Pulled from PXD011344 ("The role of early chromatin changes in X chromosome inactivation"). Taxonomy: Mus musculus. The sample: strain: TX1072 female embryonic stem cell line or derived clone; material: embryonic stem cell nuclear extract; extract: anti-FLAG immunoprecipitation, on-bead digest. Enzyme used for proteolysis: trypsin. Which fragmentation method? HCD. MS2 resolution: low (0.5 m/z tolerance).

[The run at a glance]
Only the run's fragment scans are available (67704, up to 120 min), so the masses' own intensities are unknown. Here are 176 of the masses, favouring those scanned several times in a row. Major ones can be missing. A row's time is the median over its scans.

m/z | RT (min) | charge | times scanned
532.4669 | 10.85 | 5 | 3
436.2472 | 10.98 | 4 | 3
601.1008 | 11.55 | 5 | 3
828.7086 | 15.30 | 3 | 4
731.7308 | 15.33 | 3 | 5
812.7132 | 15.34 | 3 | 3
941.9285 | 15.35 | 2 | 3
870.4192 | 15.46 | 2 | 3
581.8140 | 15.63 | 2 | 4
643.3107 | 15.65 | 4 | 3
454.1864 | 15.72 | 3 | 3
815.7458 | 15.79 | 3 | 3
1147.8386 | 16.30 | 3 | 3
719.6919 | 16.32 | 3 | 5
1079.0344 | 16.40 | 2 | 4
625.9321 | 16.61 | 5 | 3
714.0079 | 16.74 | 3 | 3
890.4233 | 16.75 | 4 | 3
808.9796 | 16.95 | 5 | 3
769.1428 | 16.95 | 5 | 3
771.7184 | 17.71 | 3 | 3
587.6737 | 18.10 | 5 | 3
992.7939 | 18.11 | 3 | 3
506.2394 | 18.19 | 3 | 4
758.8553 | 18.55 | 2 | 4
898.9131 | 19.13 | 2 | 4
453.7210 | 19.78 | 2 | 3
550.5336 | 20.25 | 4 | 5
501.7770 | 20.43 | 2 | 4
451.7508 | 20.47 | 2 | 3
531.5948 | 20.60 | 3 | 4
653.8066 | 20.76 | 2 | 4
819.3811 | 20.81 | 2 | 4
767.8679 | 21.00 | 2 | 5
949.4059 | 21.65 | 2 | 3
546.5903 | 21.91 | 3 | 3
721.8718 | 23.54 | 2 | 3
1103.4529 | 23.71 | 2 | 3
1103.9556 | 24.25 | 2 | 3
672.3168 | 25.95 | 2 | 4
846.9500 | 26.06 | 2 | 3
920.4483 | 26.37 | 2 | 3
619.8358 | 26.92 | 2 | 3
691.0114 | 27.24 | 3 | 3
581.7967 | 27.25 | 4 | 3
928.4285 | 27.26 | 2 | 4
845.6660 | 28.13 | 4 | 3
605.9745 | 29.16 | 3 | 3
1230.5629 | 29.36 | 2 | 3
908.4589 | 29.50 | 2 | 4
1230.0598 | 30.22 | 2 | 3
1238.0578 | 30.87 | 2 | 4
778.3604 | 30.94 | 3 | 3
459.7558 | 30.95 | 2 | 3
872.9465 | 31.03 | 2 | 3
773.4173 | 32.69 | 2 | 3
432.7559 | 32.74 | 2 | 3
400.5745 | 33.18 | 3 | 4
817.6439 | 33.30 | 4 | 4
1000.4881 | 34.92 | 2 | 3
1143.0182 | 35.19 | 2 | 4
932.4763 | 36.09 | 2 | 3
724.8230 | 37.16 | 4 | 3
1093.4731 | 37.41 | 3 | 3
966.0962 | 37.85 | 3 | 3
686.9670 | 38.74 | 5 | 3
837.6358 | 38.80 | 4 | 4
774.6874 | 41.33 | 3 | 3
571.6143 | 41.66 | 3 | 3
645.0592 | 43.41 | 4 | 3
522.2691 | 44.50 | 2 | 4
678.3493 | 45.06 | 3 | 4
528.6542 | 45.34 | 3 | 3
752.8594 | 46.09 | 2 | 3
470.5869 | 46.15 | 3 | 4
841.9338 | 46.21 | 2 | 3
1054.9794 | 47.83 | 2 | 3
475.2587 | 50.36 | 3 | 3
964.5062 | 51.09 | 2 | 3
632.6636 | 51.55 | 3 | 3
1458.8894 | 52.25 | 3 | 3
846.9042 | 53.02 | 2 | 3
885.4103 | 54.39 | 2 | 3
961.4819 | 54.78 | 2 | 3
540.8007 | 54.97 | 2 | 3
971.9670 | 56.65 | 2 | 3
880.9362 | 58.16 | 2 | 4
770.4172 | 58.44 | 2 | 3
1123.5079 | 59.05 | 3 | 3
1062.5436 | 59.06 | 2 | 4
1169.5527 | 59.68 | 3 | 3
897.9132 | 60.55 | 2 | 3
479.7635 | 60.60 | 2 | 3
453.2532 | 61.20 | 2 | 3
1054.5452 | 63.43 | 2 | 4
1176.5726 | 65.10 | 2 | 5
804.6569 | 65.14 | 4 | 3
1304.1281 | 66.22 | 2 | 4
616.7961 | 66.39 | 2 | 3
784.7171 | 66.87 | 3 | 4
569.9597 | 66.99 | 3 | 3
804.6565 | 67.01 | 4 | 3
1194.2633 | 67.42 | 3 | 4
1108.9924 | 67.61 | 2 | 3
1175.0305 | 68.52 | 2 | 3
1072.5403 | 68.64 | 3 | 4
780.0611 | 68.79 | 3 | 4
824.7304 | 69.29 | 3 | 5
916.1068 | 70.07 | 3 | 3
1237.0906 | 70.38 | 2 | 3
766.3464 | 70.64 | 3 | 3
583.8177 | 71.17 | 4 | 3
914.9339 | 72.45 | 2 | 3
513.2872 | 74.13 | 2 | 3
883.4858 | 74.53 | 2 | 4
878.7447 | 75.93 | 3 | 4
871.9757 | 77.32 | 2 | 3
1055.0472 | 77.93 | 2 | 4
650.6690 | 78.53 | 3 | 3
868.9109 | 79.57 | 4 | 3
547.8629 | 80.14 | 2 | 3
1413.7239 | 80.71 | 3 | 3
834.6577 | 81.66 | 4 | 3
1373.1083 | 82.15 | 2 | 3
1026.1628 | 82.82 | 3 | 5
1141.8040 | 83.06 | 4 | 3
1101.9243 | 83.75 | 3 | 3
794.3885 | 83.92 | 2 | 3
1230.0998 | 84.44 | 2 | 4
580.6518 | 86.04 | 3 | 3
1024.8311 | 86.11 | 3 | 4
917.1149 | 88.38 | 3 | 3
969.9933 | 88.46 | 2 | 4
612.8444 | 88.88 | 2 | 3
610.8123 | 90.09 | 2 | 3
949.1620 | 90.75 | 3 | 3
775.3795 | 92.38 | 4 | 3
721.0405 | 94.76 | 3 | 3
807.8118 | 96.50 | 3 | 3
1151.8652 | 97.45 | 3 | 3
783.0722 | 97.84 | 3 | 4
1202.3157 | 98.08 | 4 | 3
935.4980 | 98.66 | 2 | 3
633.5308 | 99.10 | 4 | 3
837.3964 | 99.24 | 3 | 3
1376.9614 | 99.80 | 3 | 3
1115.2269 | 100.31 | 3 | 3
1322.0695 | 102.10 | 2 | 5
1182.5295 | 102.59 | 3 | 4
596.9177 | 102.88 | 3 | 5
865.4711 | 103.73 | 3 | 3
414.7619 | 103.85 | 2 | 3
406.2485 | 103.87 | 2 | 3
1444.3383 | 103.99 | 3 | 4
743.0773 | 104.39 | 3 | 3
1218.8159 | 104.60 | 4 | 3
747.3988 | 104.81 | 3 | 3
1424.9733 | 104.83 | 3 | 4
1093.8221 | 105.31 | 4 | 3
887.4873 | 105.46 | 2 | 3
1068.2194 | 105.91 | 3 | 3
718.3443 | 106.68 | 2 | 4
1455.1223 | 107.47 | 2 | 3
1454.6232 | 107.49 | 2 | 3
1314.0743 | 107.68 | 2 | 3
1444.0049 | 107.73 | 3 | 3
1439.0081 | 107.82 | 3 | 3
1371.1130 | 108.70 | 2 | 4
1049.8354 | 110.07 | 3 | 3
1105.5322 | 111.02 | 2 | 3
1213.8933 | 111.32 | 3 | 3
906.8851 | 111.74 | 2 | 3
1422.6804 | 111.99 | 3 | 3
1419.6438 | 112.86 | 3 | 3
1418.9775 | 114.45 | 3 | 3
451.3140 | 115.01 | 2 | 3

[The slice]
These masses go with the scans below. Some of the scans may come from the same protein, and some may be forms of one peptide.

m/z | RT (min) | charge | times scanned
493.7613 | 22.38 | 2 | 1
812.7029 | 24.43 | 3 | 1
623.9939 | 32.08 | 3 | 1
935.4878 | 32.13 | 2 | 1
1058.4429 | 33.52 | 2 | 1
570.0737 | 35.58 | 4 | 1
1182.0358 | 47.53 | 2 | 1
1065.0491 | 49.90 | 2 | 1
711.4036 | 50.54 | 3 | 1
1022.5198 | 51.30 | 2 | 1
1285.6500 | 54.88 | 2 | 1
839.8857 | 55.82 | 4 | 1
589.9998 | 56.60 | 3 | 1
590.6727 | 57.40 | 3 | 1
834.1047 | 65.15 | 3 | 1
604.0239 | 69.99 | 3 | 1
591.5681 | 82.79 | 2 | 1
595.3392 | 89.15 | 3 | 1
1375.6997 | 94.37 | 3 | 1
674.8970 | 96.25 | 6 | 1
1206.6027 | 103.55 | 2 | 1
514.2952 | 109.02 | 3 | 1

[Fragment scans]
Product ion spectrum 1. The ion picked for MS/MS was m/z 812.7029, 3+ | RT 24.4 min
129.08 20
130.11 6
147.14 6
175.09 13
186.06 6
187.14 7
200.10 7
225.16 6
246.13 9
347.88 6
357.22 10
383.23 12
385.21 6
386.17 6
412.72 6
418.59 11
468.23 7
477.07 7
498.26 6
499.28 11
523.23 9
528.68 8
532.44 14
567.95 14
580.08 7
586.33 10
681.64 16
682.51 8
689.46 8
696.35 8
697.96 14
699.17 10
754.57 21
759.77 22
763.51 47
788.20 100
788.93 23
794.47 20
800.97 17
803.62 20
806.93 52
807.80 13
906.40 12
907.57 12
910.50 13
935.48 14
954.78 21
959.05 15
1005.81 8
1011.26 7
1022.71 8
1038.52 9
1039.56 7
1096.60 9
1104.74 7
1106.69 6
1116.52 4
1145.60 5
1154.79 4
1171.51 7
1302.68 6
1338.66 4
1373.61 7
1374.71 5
Proposed peptide: HSGGHFAAAVQAMDCETHSPQVR
Assignment confidence: 0.99
Source protein: Dual specificity tyrosine-phosphorylation-regulated kinase 1A (Dyrk1a, Q61214)
Peak assignments: 175.09 y1 +R | 499.28 y4 +PQV | 586.33 y5 +S | 412.72 y7++ +TH | 1171.51 y10 +DCE | 1302.68 y11 +M | 1373.61 y12 +A | 800.97 y14++ +VQ | 907.57 y17++ +AAA | 1106.69 y21++ | 225.16 b2 +HS | 347.88 b7++ | 383.23 b8++ +A | 418.59 b9++ +A | 935.48 b10 +V | 532.44 b11++ +Q | 567.95 b12++ +A | 385.21 y3-NH3 | 1038.52 y9-H2O | 523.23 b11-H2O++ | 1116.52 b12-H2O | 1039.56 y9-H2O iso1 | 1374.71 y12 iso1

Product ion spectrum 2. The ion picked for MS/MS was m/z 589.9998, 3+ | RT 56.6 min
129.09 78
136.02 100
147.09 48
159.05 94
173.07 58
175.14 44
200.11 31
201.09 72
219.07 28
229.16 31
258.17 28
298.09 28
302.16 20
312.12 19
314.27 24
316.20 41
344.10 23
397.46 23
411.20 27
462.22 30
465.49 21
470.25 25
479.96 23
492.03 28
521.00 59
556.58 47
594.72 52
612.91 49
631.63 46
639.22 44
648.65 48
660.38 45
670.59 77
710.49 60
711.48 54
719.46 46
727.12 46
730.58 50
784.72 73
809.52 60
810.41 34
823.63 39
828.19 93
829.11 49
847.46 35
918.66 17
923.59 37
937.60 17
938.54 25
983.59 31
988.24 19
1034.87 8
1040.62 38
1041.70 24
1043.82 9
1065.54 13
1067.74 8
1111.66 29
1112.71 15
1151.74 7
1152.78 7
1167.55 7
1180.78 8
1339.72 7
Proposed peptide: LSDIDLAGPLQKEIQK
Assignment confidence: 0.99
Source protein: Condensin complex subunit 1 (Ncapd2, Q8K2Z4)
Peak assignments: 147.09 y1 +K | 983.59 y8 | 1040.62 y9 +G | 521.00 y9++ | 1111.66 y10 +A | 556.58 y10++ | 612.91 y11++ +L | 1339.72 y12 +D | 670.59 y12++ | 727.12 y13++ +I | 784.72 y14++ +D | 828.19 y15++ +S | 201.09 b2 +LS | 316.20 b3 +D | 129.09 y1-H2O | 258.17 y2-NH3 | 298.09 b3-H2O | 411.20 b4-H2O | 173.07 a2 | 1041.70 y9 iso1 | 1112.71 y10 iso1

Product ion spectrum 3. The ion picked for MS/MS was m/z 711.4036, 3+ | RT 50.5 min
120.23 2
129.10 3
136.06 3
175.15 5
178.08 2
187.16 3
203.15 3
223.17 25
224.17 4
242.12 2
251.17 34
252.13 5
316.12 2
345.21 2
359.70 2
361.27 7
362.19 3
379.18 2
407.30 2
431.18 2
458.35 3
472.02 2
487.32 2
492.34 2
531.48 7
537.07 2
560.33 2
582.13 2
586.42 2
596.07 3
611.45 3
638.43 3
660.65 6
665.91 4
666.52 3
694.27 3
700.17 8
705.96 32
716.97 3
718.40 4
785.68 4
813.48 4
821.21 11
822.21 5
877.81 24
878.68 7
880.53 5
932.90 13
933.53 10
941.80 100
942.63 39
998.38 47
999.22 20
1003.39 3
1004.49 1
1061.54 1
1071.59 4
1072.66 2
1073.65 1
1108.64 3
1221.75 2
Proposed peptide: HLQLAIRNDEELNKLLGR
Assignment confidence: 0.99
Source protein: Histone H2A type 1-B (H2ac4, C0HKE1) (or a close relative)
Peak assignments: 175.15 y1 +R | 345.21 y3 +LG | 458.35 y4 +L | 586.42 y5 +K | 813.48 y7 +LN | 1071.59 y9 +EE | 785.68 y13++ | 821.21 y14++ +A | 877.81 y15++ +L | 941.80 y16++ +Q | 998.38 y17++ +L | 251.17 b2 +HL | 379.18 b3 +Q | 492.34 b4 +L | 1061.54 b9 | 531.48 b9++ | 716.97 b12++ +EEL | 361.27 b3-H2O | 223.17 a2 | 932.90 y16-H2O++ or y16-NH3++ | 1072.66 y9 iso1

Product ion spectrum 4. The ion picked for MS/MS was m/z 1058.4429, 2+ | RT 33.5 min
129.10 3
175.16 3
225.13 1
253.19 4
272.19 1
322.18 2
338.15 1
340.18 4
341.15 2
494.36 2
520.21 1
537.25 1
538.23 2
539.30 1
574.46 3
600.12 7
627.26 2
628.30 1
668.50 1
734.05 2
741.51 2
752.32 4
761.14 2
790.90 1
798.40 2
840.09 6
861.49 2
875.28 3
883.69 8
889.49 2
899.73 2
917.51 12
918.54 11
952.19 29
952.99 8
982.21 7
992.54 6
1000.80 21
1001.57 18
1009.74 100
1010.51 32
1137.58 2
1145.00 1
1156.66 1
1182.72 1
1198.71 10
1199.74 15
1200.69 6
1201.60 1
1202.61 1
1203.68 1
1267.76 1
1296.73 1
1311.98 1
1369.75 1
Proposed peptide: DHSPTPS[Phospho]VFNSDEERYR
Assignment confidence: 0.45
Not ruled out: DHSPTPSVFNS[Phospho]DEERYR 0.35; DHSPT[Phospho]PSVFNSDEERYR 0.10
Localization is not certain.
Source protein: Pre-mRNA 3'-end-processing factor FIP1 (Fip1l1, Q9D824)
Peak assignments (top candidate): 175.16 y1 +R | 494.36 y3 +RY | 752.32 y5 +EE | 1000.80 y16++ | 253.19 b2 +DH | 340.18 b3 +S | 538.23 b5 +PT | 840.09 y14-H3PO4++ | 883.69 y15-H3PO4++ | 952.19 y16-H3PO4++ | 322.18 b3-H2O | 1009.74 p-H3PO4++ | 539.30 b5 iso1

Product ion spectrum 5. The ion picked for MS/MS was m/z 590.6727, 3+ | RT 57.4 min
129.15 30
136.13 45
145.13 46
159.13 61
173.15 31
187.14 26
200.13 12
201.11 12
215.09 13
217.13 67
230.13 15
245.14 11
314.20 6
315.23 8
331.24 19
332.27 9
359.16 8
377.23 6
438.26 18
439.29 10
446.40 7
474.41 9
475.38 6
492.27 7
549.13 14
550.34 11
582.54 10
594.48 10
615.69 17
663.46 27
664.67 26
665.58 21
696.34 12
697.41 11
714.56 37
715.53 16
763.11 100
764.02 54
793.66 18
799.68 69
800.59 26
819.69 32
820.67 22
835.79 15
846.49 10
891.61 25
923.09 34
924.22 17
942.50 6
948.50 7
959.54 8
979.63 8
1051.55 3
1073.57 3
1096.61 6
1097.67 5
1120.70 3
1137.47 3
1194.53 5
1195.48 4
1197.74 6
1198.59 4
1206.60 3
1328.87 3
Proposed peptide: TAGLVMTHLILKDMVK
Assignment confidence: 0.99
Source protein: Condensin complex subunit 1 (Ncapd2, Q8K2Z4)
Peak assignments: 377.23 y3 +MVK | 492.27 y4 +D | 846.49 y7 +ILK | 959.54 y8 +L | 1096.61 y9 +H | 549.13 y9++ | 1197.74 y10 +T | 1328.87 y11 +M | 714.56 y12++ +V | 799.68 y14++ +GL | 173.15 b2 +TA | 230.13 b3 +G | 763.11 b14++ | 129.15 y1-H2O | 359.16 y3-H2O | 942.50 y8-NH3 | 145.13 a2 | 1097.67 y9 iso1 | 1198.59 y10 iso1

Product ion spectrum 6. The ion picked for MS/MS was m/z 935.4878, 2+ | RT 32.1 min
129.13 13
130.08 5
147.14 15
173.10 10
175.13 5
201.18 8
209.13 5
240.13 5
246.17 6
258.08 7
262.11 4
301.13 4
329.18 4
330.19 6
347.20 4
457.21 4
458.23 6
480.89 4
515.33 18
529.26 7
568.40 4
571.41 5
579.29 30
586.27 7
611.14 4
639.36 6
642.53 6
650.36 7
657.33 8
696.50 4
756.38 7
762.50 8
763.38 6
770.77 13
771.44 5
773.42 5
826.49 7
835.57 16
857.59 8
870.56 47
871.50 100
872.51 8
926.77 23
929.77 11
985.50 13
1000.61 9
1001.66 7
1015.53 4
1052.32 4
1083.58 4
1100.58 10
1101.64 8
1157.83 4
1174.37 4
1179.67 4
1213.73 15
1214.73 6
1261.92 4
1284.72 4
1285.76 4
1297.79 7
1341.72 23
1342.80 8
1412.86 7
Proposed peptide: SLEQAGALDDPNRGSLVK
Assignment confidence: 0.99
Source protein: Zinc finger and BTB domain containing 21 (Zbtb21, E9Q444)
Peak assignments: 147.14 y1 +K | 246.17 y2 +V | 773.42 y7 | 870.56 y8 +P | 985.50 y9 +D | 1100.58 y10 +D | 1213.73 y11 +L | 1284.72 y12 +A | 1341.72 y13 +G | 1412.86 y14 +A | 770.77 y15++ +Q | 835.57 y16++ +E | 201.18 b2 +SL | 330.19 b3 +E | 458.23 b4 +Q | 529.26 b5 +A | 586.27 b6 +G | 657.33 b7 +A | 1000.61 b10 +LDD | 129.13 y1-H2O | 1083.58 y10-NH3 | 568.40 b6-H2O | 639.36 b7-H2O | 173.10 a2 | 926.77 p-H2O++ | 1214.73 y11 iso1 | 1342.80 y13 iso1

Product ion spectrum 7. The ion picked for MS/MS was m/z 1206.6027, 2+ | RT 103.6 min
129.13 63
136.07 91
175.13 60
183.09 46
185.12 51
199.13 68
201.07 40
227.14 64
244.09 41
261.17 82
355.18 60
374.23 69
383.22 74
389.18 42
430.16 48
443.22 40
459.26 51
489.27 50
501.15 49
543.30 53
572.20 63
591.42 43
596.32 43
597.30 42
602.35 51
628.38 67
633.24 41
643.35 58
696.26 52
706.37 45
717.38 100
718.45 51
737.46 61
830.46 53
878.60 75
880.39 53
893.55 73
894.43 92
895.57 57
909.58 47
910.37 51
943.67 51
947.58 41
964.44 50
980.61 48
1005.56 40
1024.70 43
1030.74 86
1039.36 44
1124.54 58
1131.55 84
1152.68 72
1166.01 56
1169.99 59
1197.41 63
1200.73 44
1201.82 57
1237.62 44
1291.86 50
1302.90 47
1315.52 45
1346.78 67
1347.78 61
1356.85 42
Proposed peptide: LLESFENMTSQTSLIDLDIGGK with an M+1 precursor
Assignment confidence: 0.90
Source protein: Condensin complex subunit 1 (Ncapd2, Q8K2Z4)
Peak assignments: 261.17 y3 +GGK | 374.23 y4 +I | 489.27 y5 +D | 602.35 y6 +L | 717.38 y7 +D | 830.46 y8 +I | 943.67 y9 +L | 1131.55 y11 +TS | 1346.78 y13 +SQ | 227.14 b2 +LL | 443.22 b4 +ES | 964.44 b8 | 129.13 y1-H2O | 199.13 a2 | 1197.41 p-H2O++ | 718.45 y7 iso1 | 1347.78 y13 iso1

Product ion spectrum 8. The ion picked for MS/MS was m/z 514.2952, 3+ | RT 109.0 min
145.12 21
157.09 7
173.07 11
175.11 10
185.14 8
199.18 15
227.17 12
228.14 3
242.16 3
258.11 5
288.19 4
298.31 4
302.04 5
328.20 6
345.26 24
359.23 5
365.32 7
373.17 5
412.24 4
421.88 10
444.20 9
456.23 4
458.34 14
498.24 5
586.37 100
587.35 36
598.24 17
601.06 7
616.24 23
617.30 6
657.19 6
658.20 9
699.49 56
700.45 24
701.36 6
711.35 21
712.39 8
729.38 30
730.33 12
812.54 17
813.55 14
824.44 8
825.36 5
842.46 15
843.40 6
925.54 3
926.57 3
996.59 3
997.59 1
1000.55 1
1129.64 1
Proposed peptide: TAADDAALLLAGLGLR
Assignment confidence: 0.99
Source protein: Wilms tumor protein 1-interacting protein (Wtip, Q7TQJ8)
Peak assignments: 175.11 y1 +R | 288.19 y2 +L | 345.26 y3 +G | 458.34 y4 +L | 258.11 y5++ +G | 586.37 y6 +A | 699.49 y7 +L | 812.54 y8 +L | 925.54 y9 +L | 996.59 y10 +A | 173.07 b2 +TA | 359.23 b4 +AD | 616.24 b7 +DAA | 729.38 b8 +L | 365.32 b8++ | 842.46 b9 +L | 421.88 b9++ | 157.09 y1-H2O | 328.20 y3-NH3 | 498.24 y5-NH3 | 227.17 b3-NH3 | 456.23 b5-H2O | 598.24 b7-H2O | 824.44 b9-H2O | 145.12 a2 | 711.35 b8-H2O or y15-H2O++ | 587.35 y6 iso1 | 617.30 b7 iso1 | 700.45 y7 iso1 | 730.33 b8 iso1 | 825.36 b9-H2O iso1 | 843.40 b9 iso1 | 997.59 y10 iso1

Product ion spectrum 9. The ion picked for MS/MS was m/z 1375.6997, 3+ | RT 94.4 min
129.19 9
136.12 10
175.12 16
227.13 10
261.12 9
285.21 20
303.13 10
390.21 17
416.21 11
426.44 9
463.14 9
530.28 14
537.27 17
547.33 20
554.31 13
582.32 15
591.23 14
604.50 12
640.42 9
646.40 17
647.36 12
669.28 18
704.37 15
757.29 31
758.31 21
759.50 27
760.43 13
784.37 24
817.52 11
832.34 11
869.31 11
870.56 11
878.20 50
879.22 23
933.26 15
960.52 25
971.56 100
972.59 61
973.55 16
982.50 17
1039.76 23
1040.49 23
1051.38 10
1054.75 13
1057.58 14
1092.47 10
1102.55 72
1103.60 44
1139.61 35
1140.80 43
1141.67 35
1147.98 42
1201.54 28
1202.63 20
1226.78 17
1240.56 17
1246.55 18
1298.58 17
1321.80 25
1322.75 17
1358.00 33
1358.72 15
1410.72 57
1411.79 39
Proposed peptide: RQPSISDQQVSALPYSDQIQQPLTNQVMPDIVMLQR with an M+1 precursor
Assignment confidence: 0.20
Not ruled out: RQPSISDQQVSALPYSDQIQ[Deamidated]QPLTNQVMPDIVMLQR 0.15; RQPSISDQQVSALPYSDQIQQ[Deamidated]PLTNQVMPDIVMLQR 0.15; RQPSISDQQVSALPYSDQIQQPLTN[Deamidated]QVMPDIVMLQR 0.15; other 0.35
Source protein: Dual specificity tyrosine-phosphorylation-regulated kinase 1A (Dyrk1a, Q61214), if the peptide is right
Peak assignments (top candidate): 175.12 y1 +R | 303.13 y2 +Q | 416.21 y3 +L | 547.33 y4 +M | 646.40 y5 +V | 759.50 y6 +I | 971.56 y8 +PD | 1102.55 y9 +M | 1201.54 y10 +V | 878.20 y15++ | 1358.00 y23++ | 285.21 b2 +RQ | 582.32 b5 +PSI | 669.28 b6 +S | 784.37 b7 +D | 1040.49 b9 +QQ | 1139.61 b10 +V | 1410.72 b13 +SAL | 1057.58 b19++ | 530.28 y4-NH3 | 129.19 a1 | 554.31 a5 | 136.12 imm Y | 760.43 y6 iso1 | 972.59 y8 iso1 | 1103.60 y9 iso1 | 1202.63 y10 iso1 | 1411.79 b13 iso1

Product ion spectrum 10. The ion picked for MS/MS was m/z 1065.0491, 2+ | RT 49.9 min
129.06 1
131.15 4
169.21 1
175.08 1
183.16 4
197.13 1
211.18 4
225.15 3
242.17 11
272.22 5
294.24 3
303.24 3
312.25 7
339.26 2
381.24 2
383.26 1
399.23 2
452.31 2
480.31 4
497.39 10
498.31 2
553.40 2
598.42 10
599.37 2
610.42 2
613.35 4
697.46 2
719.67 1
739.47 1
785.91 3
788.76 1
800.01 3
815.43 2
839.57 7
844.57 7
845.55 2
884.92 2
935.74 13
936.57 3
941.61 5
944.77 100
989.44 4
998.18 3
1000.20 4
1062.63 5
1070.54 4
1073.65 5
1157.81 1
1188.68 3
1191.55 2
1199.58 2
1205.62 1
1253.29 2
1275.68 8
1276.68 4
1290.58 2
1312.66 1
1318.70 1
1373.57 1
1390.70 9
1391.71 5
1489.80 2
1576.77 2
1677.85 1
Proposed peptide: LQPLTSVDSDNDFVTPKPR
Assignment confidence: 0.99
Source protein: Condensin complex subunit 1 (Ncapd2, Q8K2Z4)
Peak assignments: 272.22 y2 +PR | 497.39 y4 +PK | 598.42 y5 +T | 697.46 y6 +V | 844.57 y7 +F | 1073.65 y9 +ND | 1188.68 y10 +D | 1275.68 y11 +S | 1390.70 y12 +D | 1576.77 y14 +SV | 839.57 y15++ +T | 944.77 y17++ +PL | 242.17 b2 +LQ | 339.26 b3 +P | 452.31 b4 +L | 553.40 b5 +T | 739.47 b7 +SV | 480.31 y4-NH3 | 935.74 y17-H2O++ | 225.15 b2-NH3 | 498.31 y4 iso1 | 599.37 y5 iso1 | 845.55 y7 iso1 | 1276.68 y11 iso1 | 1391.71 y12 iso1

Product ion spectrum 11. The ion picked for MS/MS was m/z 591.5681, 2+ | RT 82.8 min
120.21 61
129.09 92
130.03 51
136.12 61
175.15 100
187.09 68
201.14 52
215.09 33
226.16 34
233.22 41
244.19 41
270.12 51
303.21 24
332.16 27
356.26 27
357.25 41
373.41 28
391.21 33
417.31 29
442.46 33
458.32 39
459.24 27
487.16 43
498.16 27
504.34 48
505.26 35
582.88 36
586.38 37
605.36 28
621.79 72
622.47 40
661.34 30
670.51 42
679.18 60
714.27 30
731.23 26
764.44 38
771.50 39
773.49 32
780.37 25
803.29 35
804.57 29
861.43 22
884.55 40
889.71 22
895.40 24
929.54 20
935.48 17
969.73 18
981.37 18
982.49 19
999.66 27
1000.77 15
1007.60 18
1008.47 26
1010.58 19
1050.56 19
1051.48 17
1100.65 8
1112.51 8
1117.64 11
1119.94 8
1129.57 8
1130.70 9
Proposed peptide: no confident match

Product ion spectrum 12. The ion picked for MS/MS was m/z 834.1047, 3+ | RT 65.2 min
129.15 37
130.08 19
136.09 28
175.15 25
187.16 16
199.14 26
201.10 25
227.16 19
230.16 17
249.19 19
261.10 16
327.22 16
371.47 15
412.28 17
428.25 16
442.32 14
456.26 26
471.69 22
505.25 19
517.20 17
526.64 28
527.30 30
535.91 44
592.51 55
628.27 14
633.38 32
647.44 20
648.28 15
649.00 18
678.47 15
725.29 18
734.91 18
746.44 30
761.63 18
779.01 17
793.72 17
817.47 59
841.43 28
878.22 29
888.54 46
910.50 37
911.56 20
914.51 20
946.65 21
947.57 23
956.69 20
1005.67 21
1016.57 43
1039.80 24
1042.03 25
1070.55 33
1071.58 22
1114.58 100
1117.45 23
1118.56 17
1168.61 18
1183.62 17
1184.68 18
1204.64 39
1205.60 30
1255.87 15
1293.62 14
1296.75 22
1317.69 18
Proposed peptide: QQREEAVTQLISTQAALQQAMR
Assignment confidence: 0.99
Source protein: TEX13 family member D (Tex13d, A0A0G2JGA3)
Peak assignments: 175.15 y1 +R | 505.25 y4 +QAM | 633.38 y5 +Q | 746.44 y6 +L | 817.47 y7 +A | 888.54 y8 +A | 1016.57 y9 +Q | 1204.64 y11 +ST | 1317.69 y12 +I | 129.15 b2++ +QQ | 841.43 b7 | 471.69 b8++ +T | 1070.55 b9 +Q | 535.91 b9++ | 1183.62 b10 +L | 592.51 b10++ | 1296.75 b11 +I | 649.00 b11++ | 878.22 b16++ | 914.51 a8 | 1071.58 b9 iso1 | 1205.60 y11 iso1

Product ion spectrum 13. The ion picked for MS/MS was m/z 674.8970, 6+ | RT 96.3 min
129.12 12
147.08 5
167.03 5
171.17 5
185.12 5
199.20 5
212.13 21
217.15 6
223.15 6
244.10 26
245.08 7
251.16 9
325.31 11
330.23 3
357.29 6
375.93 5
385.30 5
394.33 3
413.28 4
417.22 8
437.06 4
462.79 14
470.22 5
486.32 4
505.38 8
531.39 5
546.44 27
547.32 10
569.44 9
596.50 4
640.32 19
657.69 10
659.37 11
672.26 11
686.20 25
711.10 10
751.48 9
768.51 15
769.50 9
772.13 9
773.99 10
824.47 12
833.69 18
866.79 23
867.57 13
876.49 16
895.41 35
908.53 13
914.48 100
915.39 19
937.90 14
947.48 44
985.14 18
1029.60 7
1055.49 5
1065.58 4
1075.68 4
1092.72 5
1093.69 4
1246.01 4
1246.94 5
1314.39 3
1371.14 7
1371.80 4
Proposed peptide: HLQLAIRNDEELNKLLGRVTIAQGGVLPNIQAVLLPK
Assignment confidence: 0.99
Source protein: Histone H2A type 1-B (H2ac4, C0HKE1) (or a close relative)
Peak assignments: 147.08 y1 +K | 244.10 y2 +P | 357.29 y3 +L | 470.22 y4 +L | 569.44 y5 +V | 640.32 y6 +A | 768.51 y7 +Q | 1092.72 y10 +PNI | 251.16 b2 +HL | 531.39 b9++ | 772.13 b20+++ | 876.49 b23+++ +IAQ | 895.41 b24+++ +G | 914.48 b25+++ +G | 947.48 b26+++ +V | 985.14 b27+++ +L | 129.12 y1-H2O | 751.48 y7-NH3 | 1075.68 y10-NH3 | 659.37 b6-NH3 | 223.15 a2 | 773.99 b13++ or y15++ | 833.69 y24+++ or b22+++ | 769.50 y7 iso1 | 1093.69 y10 iso1

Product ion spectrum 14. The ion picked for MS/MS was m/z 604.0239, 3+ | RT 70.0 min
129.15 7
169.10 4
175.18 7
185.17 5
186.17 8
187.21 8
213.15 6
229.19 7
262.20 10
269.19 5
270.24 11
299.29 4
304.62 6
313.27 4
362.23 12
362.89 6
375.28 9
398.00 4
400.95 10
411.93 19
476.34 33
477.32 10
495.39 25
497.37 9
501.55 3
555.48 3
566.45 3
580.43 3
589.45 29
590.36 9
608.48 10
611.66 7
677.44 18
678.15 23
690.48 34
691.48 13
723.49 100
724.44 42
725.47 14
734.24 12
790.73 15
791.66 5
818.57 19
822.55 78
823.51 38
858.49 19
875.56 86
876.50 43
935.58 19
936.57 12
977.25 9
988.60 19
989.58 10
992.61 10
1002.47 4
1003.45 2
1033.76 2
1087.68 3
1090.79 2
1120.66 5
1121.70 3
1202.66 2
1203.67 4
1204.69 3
Proposed peptide: RLPGAIDVIGQTITISR
Assignment confidence: 0.99
Source protein: Pre-mRNA 3'-end-processing factor FIP1 (Fip1l1, Q9D824)
Peak assignments: 175.18 y1 +R | 262.20 y2 +S | 375.28 y3 +I | 476.34 y4 +T | 589.45 y5 +I | 690.48 y6 +T | 818.57 y7 +Q | 875.56 y8 +G | 988.60 y9 +I | 1087.68 y10 +V | 1202.66 y11 +D | 270.24 b2 +RL | 495.39 b5 +PGA | 608.48 b6 +I | 723.49 b7 +D | 362.23 b7++ | 822.55 b8 +V | 411.93 b8++ | 935.58 b9 +I | 992.61 b10 +G | 1120.66 b11 +Q | 611.66 b12++ +T | 858.49 y8-NH3 | 1203.67 b12-H2O | 129.15 a1 | 580.43 a6 | 590.36 y5 iso1 | 691.48 y6 iso1 | 724.44 b7 iso1 | 823.51 b8 iso1 | 876.50 y8 iso1 | 936.57 b9 iso1 | 989.58 y9 iso1 | 1121.70 b11 iso1

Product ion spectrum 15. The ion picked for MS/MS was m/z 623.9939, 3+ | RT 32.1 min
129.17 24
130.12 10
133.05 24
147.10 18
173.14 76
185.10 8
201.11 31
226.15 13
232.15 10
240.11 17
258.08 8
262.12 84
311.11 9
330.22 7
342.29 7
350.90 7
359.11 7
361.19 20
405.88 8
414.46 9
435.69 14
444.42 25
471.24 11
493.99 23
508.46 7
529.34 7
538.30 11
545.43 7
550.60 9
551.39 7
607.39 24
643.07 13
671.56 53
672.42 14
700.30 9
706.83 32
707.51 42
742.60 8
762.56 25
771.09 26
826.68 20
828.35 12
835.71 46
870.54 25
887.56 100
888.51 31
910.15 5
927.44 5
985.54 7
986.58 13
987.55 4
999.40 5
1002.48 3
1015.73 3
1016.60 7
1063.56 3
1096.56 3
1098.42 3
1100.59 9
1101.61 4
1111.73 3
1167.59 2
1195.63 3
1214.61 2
The same neutral mass as scan 6, at another charge and at about the same time. Recurring here: scan 6's b2, b5, y1, y8, y9, y10, y15++ and y16++.
Proposed peptide: SLEQAGALDDPNRGSLVK
Assignment confidence: 0.99
Source protein: Zinc finger and BTB domain containing 21 (Zbtb21, E9Q444)
Peak assignments: 147.10 y1 +K | 359.11 y3 +LV | 870.54 y8 | 435.69 y8++ | 985.54 y9 +D | 1100.59 y10 +D | 550.60 y10++ | 607.39 y11++ +L | 643.07 y12++ +A | 671.56 y13++ +G | 706.83 y14++ +A | 771.09 y15++ +Q | 835.71 y16++ +E | 201.11 b2 +SL | 529.34 b5 +EQA | 129.17 y1-H2O | 342.29 y3-NH3 | 1195.63 y11-H2O | 173.14 a2 | 1101.61 y10 iso1

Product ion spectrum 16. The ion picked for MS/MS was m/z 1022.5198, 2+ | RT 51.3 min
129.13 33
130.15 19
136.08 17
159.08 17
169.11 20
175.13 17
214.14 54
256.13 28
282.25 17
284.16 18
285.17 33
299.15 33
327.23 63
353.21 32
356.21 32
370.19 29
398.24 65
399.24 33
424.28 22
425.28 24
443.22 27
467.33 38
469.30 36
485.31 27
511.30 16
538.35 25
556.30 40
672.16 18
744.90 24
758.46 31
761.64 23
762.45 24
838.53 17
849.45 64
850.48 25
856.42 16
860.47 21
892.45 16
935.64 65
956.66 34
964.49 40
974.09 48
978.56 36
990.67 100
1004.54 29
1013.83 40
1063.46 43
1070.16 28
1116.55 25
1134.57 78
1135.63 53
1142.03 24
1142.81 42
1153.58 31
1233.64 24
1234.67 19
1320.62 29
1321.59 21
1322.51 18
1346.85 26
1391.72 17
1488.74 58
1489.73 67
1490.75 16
Proposed peptide: AAALAASPASVAVDSGSELNSR
Assignment confidence: 0.99
Source protein: T-box transcription factor TBX3 (Tbx3, P70324)
Peak assignments: 175.13 y1 +R | 762.45 y7 | 849.45 y8 +S | 964.49 y9 +D | 1063.46 y10 +V | 1134.57 y11 +A | 1233.64 y12 +V | 1320.62 y13 +S | 1391.72 y14 +A | 1488.74 y15 +P | 744.90 y15++ | 214.14 b3 +AAA | 327.23 b4 +L | 398.24 b5 +A | 469.30 b6 +A | 556.30 b7 +S | 1116.55 y11-H2O | 538.35 b7-H2O | 892.45 b11-H2O | 370.19 a5 | 1013.83 p-H2O++ | 850.48 y8 iso1 | 1135.63 y11 iso1 | 1234.67 y12 iso1 | 1321.59 y13 iso1

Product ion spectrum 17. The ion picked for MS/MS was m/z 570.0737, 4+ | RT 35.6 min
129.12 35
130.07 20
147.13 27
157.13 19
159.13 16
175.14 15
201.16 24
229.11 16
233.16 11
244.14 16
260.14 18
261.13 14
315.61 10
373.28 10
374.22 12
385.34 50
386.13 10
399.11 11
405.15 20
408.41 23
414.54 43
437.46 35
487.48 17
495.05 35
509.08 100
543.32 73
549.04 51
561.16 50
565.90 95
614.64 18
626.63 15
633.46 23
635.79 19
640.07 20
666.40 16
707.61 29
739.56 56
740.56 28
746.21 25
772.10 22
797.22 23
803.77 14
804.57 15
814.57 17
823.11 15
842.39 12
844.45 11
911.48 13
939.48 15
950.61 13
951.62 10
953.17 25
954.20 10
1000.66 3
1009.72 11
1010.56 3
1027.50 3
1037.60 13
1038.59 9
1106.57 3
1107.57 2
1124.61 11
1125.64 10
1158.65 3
Proposed peptide: RPRPPVLSLHSSSETPYLLK
Assignment confidence: 0.99
Source protein: Zinc finger and BTB domain containing 21 (Zbtb21, E9Q444)
Peak assignments: 147.13 y1 +K | 260.14 y2 +L | 373.28 y3 +L | 633.46 y5 +PY | 950.61 y8 +SET | 1037.60 y9 +S | 1124.61 y10 +S | 509.08 b9++ | 385.34 b10+++ +H | 414.54 b11+++ +S | 823.11 b15++ | 549.04 b15+++ | 953.17 b17++ +PY | 635.79 b17+++ | 1009.72 b18++ +L | 1106.57 y10-H2O | 1000.66 b18-H2O++ | 129.12 a1 or y1-H2O | 565.90 p-H2O++++ | 951.62 y8 iso1 | 1038.59 y9 iso1 | 1125.64 y10 iso1

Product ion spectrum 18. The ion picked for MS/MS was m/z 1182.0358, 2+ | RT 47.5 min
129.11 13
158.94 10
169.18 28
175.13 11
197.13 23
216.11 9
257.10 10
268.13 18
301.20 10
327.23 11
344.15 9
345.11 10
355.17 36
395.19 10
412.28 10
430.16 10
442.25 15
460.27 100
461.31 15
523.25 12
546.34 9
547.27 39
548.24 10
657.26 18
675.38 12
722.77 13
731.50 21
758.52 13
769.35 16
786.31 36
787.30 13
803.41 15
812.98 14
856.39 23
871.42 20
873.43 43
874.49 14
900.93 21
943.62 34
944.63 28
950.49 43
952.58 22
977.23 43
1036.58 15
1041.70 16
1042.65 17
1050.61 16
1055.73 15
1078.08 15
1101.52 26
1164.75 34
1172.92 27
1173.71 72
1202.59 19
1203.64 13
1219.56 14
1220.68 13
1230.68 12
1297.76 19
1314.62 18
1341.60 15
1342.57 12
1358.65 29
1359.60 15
Proposed peptide: QGADREESPMTGVCVQQSPVASS
Assignment confidence: 0.99
Source protein: Dual specificity tyrosine-phosphorylation-regulated kinase 1A (Dyrk1a, Q61214)
Peak assignments: 460.27 y5 | 547.27 y6 +S | 675.38 y7 +Q | 803.41 y8 +Q | 257.10 b3 +QGA | 657.26 b6 +DRE | 786.31 b7 +E | 873.43 b8 +S | 1101.52 b10 +PM | 1202.59 b11 +T | 1358.65 b13 +GV | 731.50 b14++ +C | 175.13 y2-H2O | 442.25 y5-H2O | 169.18 b2-NH3 | 355.17 b4-NH3 | 769.35 b7-NH3 | 856.39 b8-NH3 | 1341.60 b13-NH3 | 344.15 a4 | 952.58 b18++ or b9-H2O | 461.31 y5 iso1 | 548.24 y6 iso1 | 787.30 b7 iso1 | 874.49 b8 iso1 | 1203.64 b11 iso1 | 1342.57 b13-NH3 iso1 | 1359.60 b13 iso1

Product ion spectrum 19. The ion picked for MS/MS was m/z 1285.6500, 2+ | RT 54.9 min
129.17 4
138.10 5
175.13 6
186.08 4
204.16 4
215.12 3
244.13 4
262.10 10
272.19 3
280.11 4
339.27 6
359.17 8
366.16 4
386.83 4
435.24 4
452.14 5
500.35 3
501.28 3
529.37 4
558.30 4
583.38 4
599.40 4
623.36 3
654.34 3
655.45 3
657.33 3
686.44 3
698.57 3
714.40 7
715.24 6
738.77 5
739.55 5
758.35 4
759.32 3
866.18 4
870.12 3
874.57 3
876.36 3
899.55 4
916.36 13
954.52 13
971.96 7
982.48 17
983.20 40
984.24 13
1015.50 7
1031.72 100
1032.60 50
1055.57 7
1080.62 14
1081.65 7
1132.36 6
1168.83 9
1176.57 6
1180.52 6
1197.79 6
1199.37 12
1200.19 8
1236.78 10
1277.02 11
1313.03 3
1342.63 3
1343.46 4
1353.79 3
Proposed peptide: KEELVSSEDDAQALTPVTQGLPSR
Assignment confidence: 0.90
Source protein: E3 ubiquitin-protein ligase BRE1B (Rnf40, Q3U319)
Peak assignments: 175.13 y1 +R | 262.10 y2 +S | 529.37 y5 +GLP | 657.33 y6 +Q | 758.35 y7 +T | 954.52 y9 +PV | 1055.57 y10 +T | 1168.83 y11 +L | 899.55 y17++ | 500.35 b4 | 599.40 b5 +V | 686.44 b6 +S | 1132.36 b10 | 244.13 y2-H2O | 874.57 a8

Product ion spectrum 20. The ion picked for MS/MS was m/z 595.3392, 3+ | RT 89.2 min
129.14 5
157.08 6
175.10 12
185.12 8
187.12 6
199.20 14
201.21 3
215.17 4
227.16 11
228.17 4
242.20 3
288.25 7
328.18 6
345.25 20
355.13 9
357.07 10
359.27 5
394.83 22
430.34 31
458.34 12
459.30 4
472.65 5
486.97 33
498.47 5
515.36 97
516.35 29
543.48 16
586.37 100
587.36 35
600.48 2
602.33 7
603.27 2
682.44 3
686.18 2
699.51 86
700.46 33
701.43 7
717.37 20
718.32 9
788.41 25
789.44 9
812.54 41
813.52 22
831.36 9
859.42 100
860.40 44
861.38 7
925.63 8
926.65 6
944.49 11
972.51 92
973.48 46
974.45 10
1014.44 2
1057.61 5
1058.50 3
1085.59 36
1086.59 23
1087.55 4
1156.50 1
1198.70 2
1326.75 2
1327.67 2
Relative to scan 8, the neutral mass is about 243.13 Da heavier. Recurring here: scan 8's y1, y2, y4, y6, y7, y8 and y9. Moved by the same mass, divided by the ion's charge: scan 8's b4 to 602.33 (b6 here), b7 to 859.42 (b9 here), b8 to 972.51 (b10 here), b8++ to 486.97 (b10++ here), b9 to 1085.59 (b11 here).
Proposed peptide: SRTAADDAALLLAGLGLR
Assignment confidence: 0.99
Source protein: Wilms tumor protein 1-interacting protein (Wtip, Q7TQJ8)
Peak assignments: 175.10 y1 +R | 288.25 y2 +L | 458.34 y4 +LG | 515.36 y5 +G | 586.37 y6 +A | 699.51 y7 +L | 812.54 y8 +L | 925.63 y9 +L | 602.33 b6 | 717.37 b7 +D | 359.27 b7++ | 788.41 b8 +A | 394.83 b8++ | 859.42 b9 +A | 430.34 b9++ | 972.51 b10 +L | 486.97 b10++ | 1085.59 b11 +L | 543.48 b11++ | 1198.70 b12 +L | 1326.75 b14 +AG | 157.08 y1-H2O | 682.44 y7-NH3 | 227.16 b2-NH3 | 944.49 a10 | 345.25 y3 or b3 | 516.35 y5 iso1 | 587.36 y6 iso1 | 603.27 b6 iso1 | 700.46 y7 iso1 | 718.32 b7 iso1 | 789.44 b8 iso1 | 813.52 y8 iso1 | 860.40 b9 iso1 | 926.65 y9 iso1 | 973.48 b10 iso1 | 1086.59 b11 iso1 | 1327.67 b14 iso1

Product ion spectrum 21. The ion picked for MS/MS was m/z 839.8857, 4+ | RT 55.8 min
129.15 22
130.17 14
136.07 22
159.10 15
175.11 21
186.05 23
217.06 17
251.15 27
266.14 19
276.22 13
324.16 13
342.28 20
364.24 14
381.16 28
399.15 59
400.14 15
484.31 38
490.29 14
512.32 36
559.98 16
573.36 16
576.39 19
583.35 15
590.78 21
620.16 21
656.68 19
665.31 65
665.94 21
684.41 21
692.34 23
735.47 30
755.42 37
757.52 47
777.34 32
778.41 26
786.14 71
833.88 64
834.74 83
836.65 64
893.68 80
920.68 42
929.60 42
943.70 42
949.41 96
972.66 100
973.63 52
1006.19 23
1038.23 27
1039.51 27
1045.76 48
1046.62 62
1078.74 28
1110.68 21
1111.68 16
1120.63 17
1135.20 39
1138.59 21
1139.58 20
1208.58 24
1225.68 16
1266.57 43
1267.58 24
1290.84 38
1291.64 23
Proposed peptide: [Gln->pyro-Glu]-QETGIAGHPTYQFSANTGPAHYMTEGHLAMR
Assignment confidence: 0.99
Source protein: Dual specificity tyrosine-phosphorylation-regulated kinase 1A (Dyrk1a, Q61214)
Peak assignments: 175.11 y1 +R | 490.29 y4 +LAM | 684.41 y6 +GH | 1208.58 y10 | 757.52 y13++ +PAH | 836.65 y15++ +TG | 893.68 y16++ +N | 972.66 y18++ +SA | 1045.76 y19++ +F | 1290.84 y23++ | 949.41 y26+++ +AGH | 1039.51 y29+++ +TGI | 399.15 b4 | 512.32 b5 +I | 583.35 b6 +A | 777.34 b8 +GH | 1138.59 b11 +PTY | 1266.57 b12 +Q | 324.16 b3-H2O | 381.16 b4-H2O | 786.14 b15++ or y14++ | 1006.19 y28+++ or b20++ | 136.07 imm Y | 400.14 b4 iso1 | 1267.58 b12 iso1

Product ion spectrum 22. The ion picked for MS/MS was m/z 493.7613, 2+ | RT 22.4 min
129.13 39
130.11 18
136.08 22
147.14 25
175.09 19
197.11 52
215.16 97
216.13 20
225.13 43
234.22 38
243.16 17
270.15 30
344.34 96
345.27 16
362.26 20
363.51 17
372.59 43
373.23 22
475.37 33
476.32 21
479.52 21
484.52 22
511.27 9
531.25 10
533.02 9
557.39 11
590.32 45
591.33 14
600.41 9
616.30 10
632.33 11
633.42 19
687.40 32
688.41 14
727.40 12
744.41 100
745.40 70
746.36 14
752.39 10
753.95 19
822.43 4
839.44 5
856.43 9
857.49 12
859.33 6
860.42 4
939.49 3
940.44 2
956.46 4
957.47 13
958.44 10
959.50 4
Proposed peptide: ELGPDLQSK
Assignment confidence: 0.99
Source protein: Microtubule cross-linking factor 1 (Mtcl1, Q3UHU5)
Peak assignments: 147.14 y1 +K | 234.22 y2 +S | 362.26 y3 +Q | 475.37 y4 +L | 590.32 y5 +D | 687.40 y6 +P | 344.34 y6++ | 744.41 y7 +G | 372.59 y7++ | 857.49 y8 +L | 243.16 b2 +EL | 129.13 y1-H2O | 727.40 y7-NH3 | 839.44 y8-H2O | 225.13 b2-H2O | 822.43 b8-H2O | 215.16 a2 | 591.33 y5 iso1 | 688.41 y6 iso1

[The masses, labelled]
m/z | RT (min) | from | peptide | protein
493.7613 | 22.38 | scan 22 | ELGPDLQSK | Mtcl1
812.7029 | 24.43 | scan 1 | HSGGHFAAAVQAMDCETHSPQVR | Dyrk1a
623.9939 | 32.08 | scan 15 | SLEQAGALDDPNRGSLVK | Zbtb21
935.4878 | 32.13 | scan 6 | SLEQAGALDDPNRGSLVK | Zbtb21
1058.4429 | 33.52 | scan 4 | DHSPTPS[Phospho]VFNSDEERYR (site uncertain) | Fip1l1
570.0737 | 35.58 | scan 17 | RPRPPVLSLHSSSETPYLLK | Zbtb21
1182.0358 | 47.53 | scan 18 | QGADREESPMTGVCVQQSPVASS | Dyrk1a
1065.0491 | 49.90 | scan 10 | LQPLTSVDSDNDFVTPKPR | Ncapd2
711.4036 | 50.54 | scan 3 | HLQLAIRNDEELNKLLGR | H2ac4 (or a close relative)
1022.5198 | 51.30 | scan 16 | AAALAASPASVAVDSGSELNSR | Tbx3
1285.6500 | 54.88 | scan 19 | KEELVSSEDDAQALTPVTQGLPSR | Rnf40
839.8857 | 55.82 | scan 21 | [Gln->pyro-Glu]-QETGIAGHPTYQFSANTGPAHYMTEGHLAMR | Dyrk1a
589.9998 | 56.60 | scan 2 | LSDIDLAGPLQKEIQK | Ncapd2
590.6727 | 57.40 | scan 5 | TAGLVMTHLILKDMVK | Ncapd2
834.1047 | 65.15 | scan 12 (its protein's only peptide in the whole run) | QQREEAVTQLISTQAALQQAMR | Tex13d (rests on one peptide)
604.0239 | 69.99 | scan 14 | RLPGAIDVIGQTITISR | Fip1l1
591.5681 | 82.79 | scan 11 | not assigned | -
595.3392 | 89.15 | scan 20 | SRTAADDAALLLAGLGLR | Wtip
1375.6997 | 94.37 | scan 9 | RQPSISDQQVSALPYSDQIQQPLTNQVMPDIVMLQR with an M+1 precursor (only a guess) | Dyrk1a, if the peptide is right
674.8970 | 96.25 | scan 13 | HLQLAIRNDEELNKLLGRVTIAQGGVLPNIQAVLLPK | H2ac4 (or a close relative)
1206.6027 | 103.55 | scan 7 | LLESFENMTSQTSLIDLDIGGK with an M+1 precursor | Ncapd2
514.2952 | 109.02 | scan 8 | TAADDAALLLAGLGLR | Wtip

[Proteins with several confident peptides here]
- Scans 1, 18 and 21: 3 peptides of Dual specificity tyrosine-phosphorylation-regulated kinase 1A (Dyrk1a, Q61214). These scans cover residues 537-559 and 710-763 of its 763 residues. Scan 9 may belong here too.
- Scans 2, 5, 7 and 10: 4 peptides of Condensin complex subunit 1 (Ncapd2, Q8K2Z4). These scans cover residues 127-148, 441-456, 1101-1116 and 1315-1333 of its 1392 residues.
- Scans 3 and 13: 2 peptides of Histone H2A type 1-B (H2ac4, C0HKE1). These scans cover residues 83-119 of its 130 residues. Each could also come from a close relative.
- Scans 4 and 14: 2 peptides of Pre-mRNA 3'-end-processing factor FIP1 (Fip1l1, Q9D824). These scans cover residues 285-301 and 477-493 of its 581 residues.
- Scans 6, 15 and 17: 2 peptides of Zinc finger and BTB domain containing 21 (Zbtb21, E9Q444). These scans cover residues 247-264 and 302-321 of its 1094 residues.
- Scans 8 and 20: 2 peptides of Wilms tumor protein 1-interacting protein (Wtip, Q7TQJ8). These scans cover residues 4-21 of its 398 residues.